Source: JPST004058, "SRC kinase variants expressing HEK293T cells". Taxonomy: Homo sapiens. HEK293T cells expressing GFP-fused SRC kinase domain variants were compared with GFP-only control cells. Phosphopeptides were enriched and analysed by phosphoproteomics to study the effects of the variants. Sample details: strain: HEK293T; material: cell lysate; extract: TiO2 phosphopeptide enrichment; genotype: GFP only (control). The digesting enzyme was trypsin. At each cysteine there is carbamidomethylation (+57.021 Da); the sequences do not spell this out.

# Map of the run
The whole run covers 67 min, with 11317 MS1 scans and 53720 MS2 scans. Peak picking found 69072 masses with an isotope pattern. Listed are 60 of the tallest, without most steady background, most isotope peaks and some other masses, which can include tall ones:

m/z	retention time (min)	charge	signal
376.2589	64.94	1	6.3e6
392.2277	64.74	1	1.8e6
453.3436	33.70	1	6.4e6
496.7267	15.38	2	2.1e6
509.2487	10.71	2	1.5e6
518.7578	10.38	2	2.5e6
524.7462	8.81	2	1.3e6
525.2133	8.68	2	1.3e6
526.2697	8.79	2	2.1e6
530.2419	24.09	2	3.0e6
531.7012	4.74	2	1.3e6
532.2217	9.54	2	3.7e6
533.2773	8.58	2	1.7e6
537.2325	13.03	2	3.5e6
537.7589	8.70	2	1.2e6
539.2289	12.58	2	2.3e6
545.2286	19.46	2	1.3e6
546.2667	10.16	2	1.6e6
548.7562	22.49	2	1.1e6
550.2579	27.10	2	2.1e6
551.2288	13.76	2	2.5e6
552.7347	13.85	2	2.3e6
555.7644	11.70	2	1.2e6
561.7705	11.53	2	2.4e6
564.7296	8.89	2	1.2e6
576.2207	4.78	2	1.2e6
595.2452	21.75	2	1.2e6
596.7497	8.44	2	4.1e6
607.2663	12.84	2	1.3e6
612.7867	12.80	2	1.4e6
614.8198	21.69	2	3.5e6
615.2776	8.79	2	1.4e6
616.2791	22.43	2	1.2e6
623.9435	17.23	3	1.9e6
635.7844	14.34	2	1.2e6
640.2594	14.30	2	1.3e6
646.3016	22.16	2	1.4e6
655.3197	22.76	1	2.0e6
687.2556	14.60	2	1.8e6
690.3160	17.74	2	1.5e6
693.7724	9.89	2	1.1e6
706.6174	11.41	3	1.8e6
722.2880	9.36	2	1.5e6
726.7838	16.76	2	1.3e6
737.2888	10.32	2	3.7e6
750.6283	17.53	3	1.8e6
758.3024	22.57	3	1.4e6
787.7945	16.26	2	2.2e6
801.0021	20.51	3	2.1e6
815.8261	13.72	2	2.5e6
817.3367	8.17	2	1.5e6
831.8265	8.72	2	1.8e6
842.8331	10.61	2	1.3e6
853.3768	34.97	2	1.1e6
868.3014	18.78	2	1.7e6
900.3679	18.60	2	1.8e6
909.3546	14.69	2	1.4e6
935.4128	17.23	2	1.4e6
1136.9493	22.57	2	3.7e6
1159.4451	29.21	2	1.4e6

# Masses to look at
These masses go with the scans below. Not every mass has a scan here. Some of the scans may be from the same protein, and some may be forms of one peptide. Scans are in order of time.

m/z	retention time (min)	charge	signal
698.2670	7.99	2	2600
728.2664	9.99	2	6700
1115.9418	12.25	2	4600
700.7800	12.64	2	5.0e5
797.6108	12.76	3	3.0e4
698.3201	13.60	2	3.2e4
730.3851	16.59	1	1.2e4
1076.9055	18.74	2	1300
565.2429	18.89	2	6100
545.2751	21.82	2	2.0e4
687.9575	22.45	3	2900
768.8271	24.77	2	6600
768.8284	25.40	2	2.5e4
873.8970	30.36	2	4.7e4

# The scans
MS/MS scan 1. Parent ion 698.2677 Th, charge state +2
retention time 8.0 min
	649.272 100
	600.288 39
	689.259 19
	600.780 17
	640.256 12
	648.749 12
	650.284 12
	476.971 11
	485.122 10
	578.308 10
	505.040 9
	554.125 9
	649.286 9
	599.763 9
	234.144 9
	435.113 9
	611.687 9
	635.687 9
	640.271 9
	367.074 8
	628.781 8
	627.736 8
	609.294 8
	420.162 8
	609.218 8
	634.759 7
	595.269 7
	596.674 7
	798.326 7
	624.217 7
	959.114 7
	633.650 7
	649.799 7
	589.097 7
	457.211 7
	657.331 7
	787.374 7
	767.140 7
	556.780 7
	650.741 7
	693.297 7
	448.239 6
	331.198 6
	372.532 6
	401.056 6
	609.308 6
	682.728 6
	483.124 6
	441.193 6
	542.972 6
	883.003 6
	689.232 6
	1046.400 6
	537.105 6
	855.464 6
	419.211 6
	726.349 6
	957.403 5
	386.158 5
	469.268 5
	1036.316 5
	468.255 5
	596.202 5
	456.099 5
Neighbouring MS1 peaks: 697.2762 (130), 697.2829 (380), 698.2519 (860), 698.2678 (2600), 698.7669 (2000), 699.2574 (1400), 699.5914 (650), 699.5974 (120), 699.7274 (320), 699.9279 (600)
Marked peaks:
| m/z | ion |
|---|---|
| 234.144 | y2 |
| 448.239 | y4 |
| 457.211 | b5-H3PO4 |
| 624.217 | b6-H3PO4 |
| 649.272 | precursor-H3PO4++ |
| 689.259 | precursor-H2O++ |
Putative peptide: S[Phospho]RSGSS[Phospho]PEVDSK
Match confidence: low, 40%
Alternative assignments: SRSGS[Phospho]S[Phospho]PEVDSK (very low, 25%); SRS[Phospho]GSS[Phospho]PEVDSK (very low, 15%)
The peaks do not settle the modification site.
Protein: Serine/arginine repetitive matrix protein 2 (SRRM2, Q9UQ35), if the peptide is right

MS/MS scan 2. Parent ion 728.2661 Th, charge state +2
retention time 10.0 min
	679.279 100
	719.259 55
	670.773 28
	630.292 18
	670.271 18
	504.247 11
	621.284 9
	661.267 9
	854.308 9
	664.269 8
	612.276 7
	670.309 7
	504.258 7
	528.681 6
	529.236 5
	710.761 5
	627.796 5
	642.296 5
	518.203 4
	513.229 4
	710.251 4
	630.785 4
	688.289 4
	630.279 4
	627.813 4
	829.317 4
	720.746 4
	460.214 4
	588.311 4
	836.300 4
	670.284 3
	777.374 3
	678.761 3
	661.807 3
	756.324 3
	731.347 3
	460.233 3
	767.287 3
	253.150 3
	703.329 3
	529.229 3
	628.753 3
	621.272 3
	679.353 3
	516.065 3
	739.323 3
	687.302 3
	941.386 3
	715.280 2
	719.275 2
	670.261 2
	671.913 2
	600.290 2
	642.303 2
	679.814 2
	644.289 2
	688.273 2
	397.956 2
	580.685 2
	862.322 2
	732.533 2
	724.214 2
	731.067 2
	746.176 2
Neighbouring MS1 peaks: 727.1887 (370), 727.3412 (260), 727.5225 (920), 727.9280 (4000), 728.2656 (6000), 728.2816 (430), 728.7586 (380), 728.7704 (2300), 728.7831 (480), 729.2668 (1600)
Marked peaks:
| m/z | ion |
|---|---|
| 504.247 | y4 |
| 829.317 | y7 |
| 460.214 | b4 |
| 731.347 | y7-H3PO4 |
| 529.236 | b5-H3PO4 |
| 687.302 | b7-H3PO4 |
| 854.308 | b8-H3PO4 |
| 580.685 | b10-H2O++ |
| 679.279 | precursor-H3PO4++ |
| 719.259 | precursor-H2O++ |
Putative peptide: ERSSS[Phospho]ASS[Phospho]PEMK
Match confidence: medium, 75%
Alternative assignments: ERS[Phospho]SSASS[Phospho]PEMK (very low, 5%); ERSS[Phospho]SASS[Phospho]PEMK (very low, 5%)
The peaks do not settle the modification site.
Protein: Serine/arginine repetitive matrix protein 2 (SRRM2, Q9UQ35)

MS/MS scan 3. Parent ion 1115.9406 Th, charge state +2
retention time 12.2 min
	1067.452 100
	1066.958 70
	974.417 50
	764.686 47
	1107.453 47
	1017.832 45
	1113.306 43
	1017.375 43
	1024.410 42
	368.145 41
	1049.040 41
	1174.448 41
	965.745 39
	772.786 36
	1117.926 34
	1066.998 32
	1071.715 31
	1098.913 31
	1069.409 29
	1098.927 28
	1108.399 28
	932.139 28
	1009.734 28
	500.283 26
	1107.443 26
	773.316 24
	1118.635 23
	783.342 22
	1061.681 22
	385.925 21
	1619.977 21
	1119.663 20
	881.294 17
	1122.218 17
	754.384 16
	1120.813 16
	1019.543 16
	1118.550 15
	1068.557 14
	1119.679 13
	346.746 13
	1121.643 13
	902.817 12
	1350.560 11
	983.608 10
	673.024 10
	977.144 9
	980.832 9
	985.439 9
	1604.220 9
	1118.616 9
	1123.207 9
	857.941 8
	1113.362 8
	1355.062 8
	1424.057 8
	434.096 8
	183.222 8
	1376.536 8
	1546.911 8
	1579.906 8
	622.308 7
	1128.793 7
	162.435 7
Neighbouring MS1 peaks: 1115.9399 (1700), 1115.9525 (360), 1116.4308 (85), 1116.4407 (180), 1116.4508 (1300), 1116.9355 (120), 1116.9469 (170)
Marked peaks:
| m/z | ion |
|---|---|
| 500.283 | y4 |
| 1350.560 | y11 |
| 881.294 | b8 |
| 1174.448 | b10 |
| 1376.536 | b12 |
| 773.316 | y13-NH3++ |
| 974.417 | y17-H3PO4++ |
| 1066.958 | precursor-H3PO4++ |
| 1107.443 | precursor-NH3++ |
| 1067.452 | precursor-H3PO4++ M+1 |
Putative peptide: GQSQTS[Phospho]PDHRSDTSS[Phospho]PEVR
Match confidence: very low, 15%
Alternative assignments: GQS[Phospho]QTSPDHRSDTSS[Phospho]PEVR (very low, 15%); GQSQTS[Phospho]PDHRS[Phospho]DTSSPEVR (very low, 10%); GQS[Phospho]QTSPDHRS[Phospho]DTSSPEVR (very low, 10%)
The peaks do not settle the modification site.
Protein: Serine/arginine repetitive matrix protein 2 (SRRM2, Q9UQ35), if the peptide is right

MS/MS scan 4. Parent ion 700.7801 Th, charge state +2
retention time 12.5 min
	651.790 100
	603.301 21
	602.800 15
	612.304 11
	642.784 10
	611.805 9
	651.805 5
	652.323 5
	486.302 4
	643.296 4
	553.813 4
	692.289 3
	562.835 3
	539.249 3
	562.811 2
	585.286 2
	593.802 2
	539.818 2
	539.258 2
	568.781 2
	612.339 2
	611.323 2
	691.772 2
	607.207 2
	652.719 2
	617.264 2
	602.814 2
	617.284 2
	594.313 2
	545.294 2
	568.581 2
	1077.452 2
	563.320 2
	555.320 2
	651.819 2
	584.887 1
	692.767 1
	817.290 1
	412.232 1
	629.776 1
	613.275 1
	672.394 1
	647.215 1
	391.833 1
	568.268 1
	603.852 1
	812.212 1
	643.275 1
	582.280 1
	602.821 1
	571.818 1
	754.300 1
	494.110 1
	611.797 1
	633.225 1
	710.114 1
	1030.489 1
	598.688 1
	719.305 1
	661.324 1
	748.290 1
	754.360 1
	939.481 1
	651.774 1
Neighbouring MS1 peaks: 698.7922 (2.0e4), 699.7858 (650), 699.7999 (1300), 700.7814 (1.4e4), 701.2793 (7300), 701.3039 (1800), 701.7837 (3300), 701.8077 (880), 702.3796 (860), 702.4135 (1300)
Marked peaks:
| m/z | ion |
|---|---|
| 486.302 | y4 |
| 754.360 | y6 |
| 1077.452 | y8 |
| 617.284 | y9++ |
| 647.215 | b4 |
| 555.320 | y5-H3PO4 |
| 817.290 | b6-H3PO4 |
| 651.790 | precursor-H3PO4++ |
| 691.772 | precursor-H2O++ |
Putative peptide: S[Phospho]RS[Phospho]RTS[Phospho]PITR
Match confidence: very low, 30%
Alternative assignments: n/a
Protein: Serine/arginine repetitive matrix protein 2 (SRRM2, Q9UQ35), if the peptide is right

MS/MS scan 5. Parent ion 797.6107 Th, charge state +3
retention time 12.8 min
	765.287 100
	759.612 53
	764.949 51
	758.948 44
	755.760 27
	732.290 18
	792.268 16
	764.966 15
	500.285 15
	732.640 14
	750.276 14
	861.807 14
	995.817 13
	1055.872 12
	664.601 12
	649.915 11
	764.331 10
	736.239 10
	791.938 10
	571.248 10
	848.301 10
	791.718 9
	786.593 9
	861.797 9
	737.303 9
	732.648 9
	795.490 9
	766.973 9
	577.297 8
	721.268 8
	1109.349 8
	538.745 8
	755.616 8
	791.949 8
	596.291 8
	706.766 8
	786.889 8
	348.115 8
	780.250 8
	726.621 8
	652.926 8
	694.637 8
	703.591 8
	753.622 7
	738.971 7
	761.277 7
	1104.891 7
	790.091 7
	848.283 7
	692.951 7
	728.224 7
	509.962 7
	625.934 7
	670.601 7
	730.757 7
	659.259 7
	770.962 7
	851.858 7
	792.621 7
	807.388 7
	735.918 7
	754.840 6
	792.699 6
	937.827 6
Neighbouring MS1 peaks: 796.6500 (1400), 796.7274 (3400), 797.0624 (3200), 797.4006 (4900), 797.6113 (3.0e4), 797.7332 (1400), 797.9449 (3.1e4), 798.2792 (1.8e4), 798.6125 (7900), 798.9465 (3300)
Marked peaks:
| m/z | ion |
|---|---|
| 500.285 | y4 |
| 755.760 | y11++ |
| 861.797 | y13++ |
| 995.817 | y15++ |
| 735.918 | y17+++ |
| 706.766 | y11-H3PO4++ |
| 571.248 | b6-H3PO4 |
| 538.745 | b10-H3PO4++ |
| 764.949 | precursor-H3PO4+++ |
| 791.938 | precursor-NH3+++ |
| 765.287 | precursor-H3PO4+++ M+1 |
| 792.268 | precursor-NH3+++ M+1 |
Putative peptide: GQSQTS[Phospho]PDHRS[Phospho]DTS[Phospho]S[Phospho]PEVR
Match confidence: very low, 35%
Alternative assignments: GQSQTS[Phospho]PDHRSDT[Phospho]S[Phospho]S[Phospho]PEVR (very low, 20%); GQSQTS[Phospho]PDHRS[Phospho]DT[Phospho]SS[Phospho]PEVR (very low, 10%)
The peaks do not settle the modification site.
Protein: Serine/arginine repetitive matrix protein 2 (SRRM2, Q9UQ35), if the peptide is right

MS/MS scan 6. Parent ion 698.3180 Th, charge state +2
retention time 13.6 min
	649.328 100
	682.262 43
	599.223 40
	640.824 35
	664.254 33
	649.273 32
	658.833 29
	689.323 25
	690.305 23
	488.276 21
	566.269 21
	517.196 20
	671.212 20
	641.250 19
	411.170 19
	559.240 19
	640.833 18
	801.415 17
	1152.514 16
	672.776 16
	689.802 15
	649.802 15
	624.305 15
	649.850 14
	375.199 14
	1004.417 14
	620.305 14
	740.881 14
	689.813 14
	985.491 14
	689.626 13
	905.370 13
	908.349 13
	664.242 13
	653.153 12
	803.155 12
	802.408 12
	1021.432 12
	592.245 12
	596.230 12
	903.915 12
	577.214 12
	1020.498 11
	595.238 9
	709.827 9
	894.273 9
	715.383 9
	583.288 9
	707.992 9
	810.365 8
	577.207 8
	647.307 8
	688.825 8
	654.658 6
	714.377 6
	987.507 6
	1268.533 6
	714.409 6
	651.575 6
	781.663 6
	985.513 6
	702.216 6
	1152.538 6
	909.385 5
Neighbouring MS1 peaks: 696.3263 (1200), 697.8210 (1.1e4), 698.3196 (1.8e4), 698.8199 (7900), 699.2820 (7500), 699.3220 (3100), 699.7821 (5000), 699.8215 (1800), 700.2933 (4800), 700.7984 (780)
Marked peaks:
| m/z | ion |
|---|---|
| 375.199 | y3 |
| 488.276 | y4 |
| 714.377 | y6 |
| 801.415 | y7 |
| 985.491 | y9 |
| 1152.514 | y10 |
| 682.262 | b6 |
| 908.349 | b8 |
| 1021.432 | b9 |
| 577.214 | b5-H2O |
| 664.242 | b6-H2O |
| 810.365 | b8-H3PO4 |
| 1004.417 | b9-NH3 |
| 559.240 | b10-H2O++ |
| 649.328 | precursor-H3PO4++ |
| 689.323 | precursor-H2O++ |
| 689.802 | precursor-NH3++ |
| 690.305 | precursor-NH3++ M+1 |
Putative peptide: SRS[Phospho]PSSPELNNK
Match confidence: fairly high, 90%
Alternative assignments: S[Phospho]RSPSSPELNNK (very low, 10%)
The peaks do not settle the modification site.
Protein: Serine/arginine repetitive matrix protein 2 (SRRM2, Q9UQ35)

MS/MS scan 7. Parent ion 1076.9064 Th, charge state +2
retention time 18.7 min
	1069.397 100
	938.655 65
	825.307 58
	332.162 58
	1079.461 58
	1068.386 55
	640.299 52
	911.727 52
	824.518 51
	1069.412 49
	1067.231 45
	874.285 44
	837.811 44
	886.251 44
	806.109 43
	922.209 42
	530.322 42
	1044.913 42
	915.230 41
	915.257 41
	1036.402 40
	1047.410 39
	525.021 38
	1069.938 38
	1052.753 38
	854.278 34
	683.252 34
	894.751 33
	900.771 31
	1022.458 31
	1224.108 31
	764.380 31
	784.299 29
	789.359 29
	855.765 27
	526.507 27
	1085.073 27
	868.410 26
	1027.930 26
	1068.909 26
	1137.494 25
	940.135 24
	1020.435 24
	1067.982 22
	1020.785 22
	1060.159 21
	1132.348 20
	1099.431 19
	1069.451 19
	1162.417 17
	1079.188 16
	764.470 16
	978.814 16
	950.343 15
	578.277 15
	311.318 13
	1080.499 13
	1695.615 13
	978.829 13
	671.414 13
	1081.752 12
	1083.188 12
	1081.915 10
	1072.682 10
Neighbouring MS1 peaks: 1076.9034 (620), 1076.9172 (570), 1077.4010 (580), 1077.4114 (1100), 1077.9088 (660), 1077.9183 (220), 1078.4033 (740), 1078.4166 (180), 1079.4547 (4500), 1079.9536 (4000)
Marked peaks:
| m/z | ion |
|---|---|
| 578.277 | y5 |
| 764.380 | y7 |
| 1022.458 | y9 |
| 1137.494 | y10 |
| 332.162 | b3 |
| 837.811 | y15-H2O++ |
| 1162.417 | b11-H3PO4 |
| 1027.930 | precursor-H3PO4++ |
| 1044.913 | precursor-CH4SO++ |
| 1068.386 | precursor-NH3++ |
Putative peptide: M[Oxidation]LAESDES[Phospho]GDEESVSQTDK
Match confidence: low, 55%
Alternative assignments: M[Oxidation]LAES[Phospho]DESGDEESVSQTDK (very low, 35%)
The peaks do not settle the modification site.
Protein: Oxysterol-binding protein 1 (OSBP, P22059)

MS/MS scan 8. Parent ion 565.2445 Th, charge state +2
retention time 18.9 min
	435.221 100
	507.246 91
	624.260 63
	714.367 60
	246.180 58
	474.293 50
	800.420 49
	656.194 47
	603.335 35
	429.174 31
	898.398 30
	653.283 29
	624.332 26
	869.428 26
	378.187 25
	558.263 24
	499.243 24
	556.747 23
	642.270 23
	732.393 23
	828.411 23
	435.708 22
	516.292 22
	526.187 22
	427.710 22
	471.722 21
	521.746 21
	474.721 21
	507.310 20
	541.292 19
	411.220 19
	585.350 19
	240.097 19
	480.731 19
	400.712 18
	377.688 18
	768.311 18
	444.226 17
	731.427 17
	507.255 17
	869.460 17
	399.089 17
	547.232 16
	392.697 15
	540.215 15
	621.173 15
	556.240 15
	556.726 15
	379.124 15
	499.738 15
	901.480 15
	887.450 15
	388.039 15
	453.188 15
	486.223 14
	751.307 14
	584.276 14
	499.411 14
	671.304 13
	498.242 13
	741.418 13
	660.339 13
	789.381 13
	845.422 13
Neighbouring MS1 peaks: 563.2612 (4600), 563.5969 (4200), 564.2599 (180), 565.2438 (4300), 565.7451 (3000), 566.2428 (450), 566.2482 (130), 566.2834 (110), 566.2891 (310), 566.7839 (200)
Marked peaks:
| m/z | ion |
|---|---|
| 246.180 | y2 |
| 474.293 | y4 |
| 603.335 | y5 |
| 898.398 | y7 |
| 399.089 | b4 |
| 656.194 | b6 |
| 714.367 | y6-NH3 |
| 800.420 | y7-H3PO4 |
| 400.712 | y7-H3PO4++ |
| 887.450 | y8-H3PO4 |
| 444.226 | y8-H3PO4++ |
| 429.174 | b5-H3PO4 |
| 671.304 | b7-H3PO4 |
| 556.240 | precursor-H2O++ |
| 556.726 | precursor-NH3++ |
| 486.223 | int QELD |
Putative peptide: SGSS[Phospho]QELDVK
Match confidence: high, 98%
Alternative assignments: n/a
Protein: Serine/arginine repetitive matrix protein 2 (SRRM2, Q9UQ35)

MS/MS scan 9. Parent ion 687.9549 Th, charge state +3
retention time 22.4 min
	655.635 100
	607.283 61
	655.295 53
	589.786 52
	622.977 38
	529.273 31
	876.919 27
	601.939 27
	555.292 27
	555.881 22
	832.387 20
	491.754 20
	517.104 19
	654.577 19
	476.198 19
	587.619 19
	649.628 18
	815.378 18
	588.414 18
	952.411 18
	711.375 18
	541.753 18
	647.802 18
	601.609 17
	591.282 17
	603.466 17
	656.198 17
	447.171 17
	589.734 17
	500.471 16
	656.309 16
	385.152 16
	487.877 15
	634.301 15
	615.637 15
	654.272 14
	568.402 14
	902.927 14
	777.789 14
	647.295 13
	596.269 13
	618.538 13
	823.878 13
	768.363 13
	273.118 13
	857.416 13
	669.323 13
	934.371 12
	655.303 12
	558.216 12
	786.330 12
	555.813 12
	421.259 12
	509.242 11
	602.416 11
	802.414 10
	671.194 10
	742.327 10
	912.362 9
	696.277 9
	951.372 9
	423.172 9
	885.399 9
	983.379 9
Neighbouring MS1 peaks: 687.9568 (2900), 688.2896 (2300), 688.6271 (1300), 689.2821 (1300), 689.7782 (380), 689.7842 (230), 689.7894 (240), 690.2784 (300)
Marked peaks:
| m/z | ion |
|---|---|
| 529.273 | y4 |
| 696.277 | y5 |
| 476.198 | y8++ |
| 589.786 | y10++ |
| 647.295 | y11++ |
| 768.363 | y13++ |
| 832.387 | y14++ |
| 656.198 | b6 |
| 983.379 | b9 |
| 669.323 | y6-H3PO4 |
| 934.371 | y8-NH3 |
| 823.878 | y14-NH3++ |
| 558.216 | b6-H3PO4 |
| 786.330 | b8-H3PO4 |
| 885.399 | b9-H3PO4 |
| 655.295 | precursor-H3PO4+++ |
| 647.802 | y11++ M+1 |
| 655.635 | precursor-H3PO4+++ M+1 |
Putative peptide: S[Phospho]GSSQELDVKPSAS[Phospho]PQER
Match confidence: low, 60%
Alternative assignments: SGS[Phospho]SQELDVKPSAS[Phospho]PQER (very low, 20%); SGSS[Phospho]QELDVKPSAS[Phospho]PQER (very low, 20%)
The peaks do not settle the modification site.
Protein: Serine/arginine repetitive matrix protein 2 (SRRM2, Q9UQ35)

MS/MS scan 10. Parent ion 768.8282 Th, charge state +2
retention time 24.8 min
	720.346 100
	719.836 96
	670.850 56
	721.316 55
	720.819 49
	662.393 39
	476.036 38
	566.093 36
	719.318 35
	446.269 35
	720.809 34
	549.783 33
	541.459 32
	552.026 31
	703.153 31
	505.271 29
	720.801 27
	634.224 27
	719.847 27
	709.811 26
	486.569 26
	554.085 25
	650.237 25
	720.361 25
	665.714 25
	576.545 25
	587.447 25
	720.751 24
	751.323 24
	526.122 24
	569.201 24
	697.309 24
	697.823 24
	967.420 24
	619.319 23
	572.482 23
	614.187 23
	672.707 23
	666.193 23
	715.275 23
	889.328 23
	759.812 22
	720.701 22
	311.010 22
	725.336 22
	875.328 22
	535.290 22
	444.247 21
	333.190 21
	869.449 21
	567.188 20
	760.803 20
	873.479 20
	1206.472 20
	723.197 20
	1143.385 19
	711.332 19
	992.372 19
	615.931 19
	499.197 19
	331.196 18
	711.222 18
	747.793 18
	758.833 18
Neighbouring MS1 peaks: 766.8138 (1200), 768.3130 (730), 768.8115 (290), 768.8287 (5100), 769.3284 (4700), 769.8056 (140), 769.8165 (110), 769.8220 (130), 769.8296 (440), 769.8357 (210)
Marked peaks:
| m/z | ion |
|---|---|
| 333.190 | y3 |
| 446.269 | y4 |
| 567.188 | b5-H3PO4 |
| 719.836 | precursor-H3PO4++ |
| 759.812 | precursor-H2O++ |
Putative peptide: S[Phospho]RSSS[Phospho]PVTELASR
Match confidence: very low, 30%
Alternative assignments: S[Phospho]RSS[Phospho]SPVTELASR (very low, 15%); SRSS[Phospho]S[Phospho]PVTELASR (very low, 15%); SRS[Phospho]SS[Phospho]PVTELASR (very low, 10%)
The peaks do not settle the modification site.
Protein: Serine/arginine repetitive matrix protein 2 (SRRM2, Q9UQ35), if the peptide is right

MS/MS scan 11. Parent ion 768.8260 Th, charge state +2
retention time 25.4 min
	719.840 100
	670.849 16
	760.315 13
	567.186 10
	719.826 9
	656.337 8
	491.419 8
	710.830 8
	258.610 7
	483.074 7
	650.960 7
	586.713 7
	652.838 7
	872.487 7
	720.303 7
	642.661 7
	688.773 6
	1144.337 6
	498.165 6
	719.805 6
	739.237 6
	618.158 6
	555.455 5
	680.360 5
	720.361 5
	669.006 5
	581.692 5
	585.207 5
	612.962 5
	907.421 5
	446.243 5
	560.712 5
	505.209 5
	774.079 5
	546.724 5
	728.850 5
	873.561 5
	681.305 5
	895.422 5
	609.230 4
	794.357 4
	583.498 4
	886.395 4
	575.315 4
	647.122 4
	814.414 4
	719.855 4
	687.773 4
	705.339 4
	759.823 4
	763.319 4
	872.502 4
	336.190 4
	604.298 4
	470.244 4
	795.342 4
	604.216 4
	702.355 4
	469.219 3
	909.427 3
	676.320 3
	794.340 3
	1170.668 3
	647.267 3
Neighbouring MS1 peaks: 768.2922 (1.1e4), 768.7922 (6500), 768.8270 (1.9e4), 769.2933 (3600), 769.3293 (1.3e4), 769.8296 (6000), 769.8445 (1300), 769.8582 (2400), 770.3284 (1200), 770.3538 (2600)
Marked peaks:
| m/z | ion |
|---|---|
| 575.315 | y5 |
| 872.487 | y8 |
| 647.267 | y11++ |
| 498.165 | b4 |
| 676.320 | y12-H3PO4++ |
| 567.186 | b5-H3PO4 |
| 763.319 | b7-H3PO4 |
| 719.840 | precursor-H3PO4++ |
| 759.823 | precursor-H2O++ |
| 760.315 | precursor-NH3++ |
Putative peptide: SRSS[Phospho]S[Phospho]PVTELASR
Match confidence: very low, 35%
Alternative assignments: SRS[Phospho]SS[Phospho]PVTELASR (very low, 25%); S[Phospho]RSSS[Phospho]PVTELASR (very low, 20%)
The peaks do not settle the modification site.
Protein: Serine/arginine repetitive matrix protein 2 (SRRM2, Q9UQ35)

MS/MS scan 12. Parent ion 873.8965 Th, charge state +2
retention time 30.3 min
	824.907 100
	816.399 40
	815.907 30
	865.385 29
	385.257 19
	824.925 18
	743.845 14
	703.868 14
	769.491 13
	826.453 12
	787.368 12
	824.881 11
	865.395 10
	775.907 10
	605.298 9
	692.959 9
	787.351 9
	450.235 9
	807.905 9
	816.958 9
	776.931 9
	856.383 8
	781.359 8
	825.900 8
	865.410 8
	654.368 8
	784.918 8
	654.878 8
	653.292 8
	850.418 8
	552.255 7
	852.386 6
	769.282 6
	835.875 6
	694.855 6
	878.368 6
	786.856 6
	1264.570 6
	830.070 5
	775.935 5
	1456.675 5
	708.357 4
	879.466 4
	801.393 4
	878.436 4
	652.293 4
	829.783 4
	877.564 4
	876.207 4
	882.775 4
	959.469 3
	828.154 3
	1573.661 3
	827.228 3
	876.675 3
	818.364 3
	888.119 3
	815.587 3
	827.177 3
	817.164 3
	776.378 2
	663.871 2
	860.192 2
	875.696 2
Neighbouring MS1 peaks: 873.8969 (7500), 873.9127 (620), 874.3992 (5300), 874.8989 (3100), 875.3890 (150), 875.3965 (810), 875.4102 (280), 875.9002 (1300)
Marked peaks:
| m/z | ion |
|---|---|
| 385.257 | y3 |
| 552.255 | y4 |
| 708.357 | y5 |
| 605.298 | y10++ |
| 694.855 | y12-NH3++ |
| 1264.570 | b12-H3PO4 |
| 824.907 | precursor-H3PO4++ |
| 865.385 | precursor-NH3++ |
Putative peptide: SSS[Phospho]PVTELASRS[Phospho]PIR
Match confidence: medium, 65%
Alternative assignments: S[Phospho]SSPVTELASRS[Phospho]PIR (very low, 15%); SS[Phospho]SPVTELASRS[Phospho]PIR (very low, 5%)
The peaks do not settle the modification site.
Protein: Serine/arginine repetitive matrix protein 2 (SRRM2, Q9UQ35)

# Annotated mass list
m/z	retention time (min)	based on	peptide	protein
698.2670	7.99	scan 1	S[Phospho]RSGSS[Phospho]PEVDSK (only a guess)	SRRM2, if the peptide is right
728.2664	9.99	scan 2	ERSSS[Phospho]ASS[Phospho]PEMK (site uncertain)	SRRM2
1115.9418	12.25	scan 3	GQSQTS[Phospho]PDHRSDTSS[Phospho]PEVR (only a guess)	SRRM2, if the peptide is right
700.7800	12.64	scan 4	S[Phospho]RS[Phospho]RTS[Phospho]PITR (only a guess)	SRRM2, if the peptide is right
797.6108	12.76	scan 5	GQSQTS[Phospho]PDHRS[Phospho]DTS[Phospho]S[Phospho]PEVR (only a guess)	SRRM2, if the peptide is right
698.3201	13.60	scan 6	SRS[Phospho]PSSPELNNK (site uncertain)	SRRM2
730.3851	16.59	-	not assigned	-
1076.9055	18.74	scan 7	M[Oxidation]LAESDES[Phospho]GDEESVSQTDK (site uncertain)	OSBP
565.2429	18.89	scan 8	SGSS[Phospho]QELDVK	SRRM2
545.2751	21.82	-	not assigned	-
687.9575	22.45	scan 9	S[Phospho]GSSQELDVKPSAS[Phospho]PQER (site uncertain)	SRRM2
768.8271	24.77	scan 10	S[Phospho]RSSS[Phospho]PVTELASR (only a guess)	SRRM2, if the peptide is right
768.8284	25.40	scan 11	SRSS[Phospho]S[Phospho]PVTELASR (site uncertain)	SRRM2
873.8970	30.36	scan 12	SSS[Phospho]PVTELASRS[Phospho]PIR (site uncertain)	SRRM2

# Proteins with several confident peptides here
- Scans 2, 6, 8, 9, 11 and 12: 6 peptides of Serine/arginine repetitive matrix protein 2 (SRRM2, Q9UQ35). These scans cover residues 1099-1115, 1417-1428, 1497-1508 and 1539-1556 of its 2752 residues. Scans 1, 3, 4, 5 and 10 may belong here too.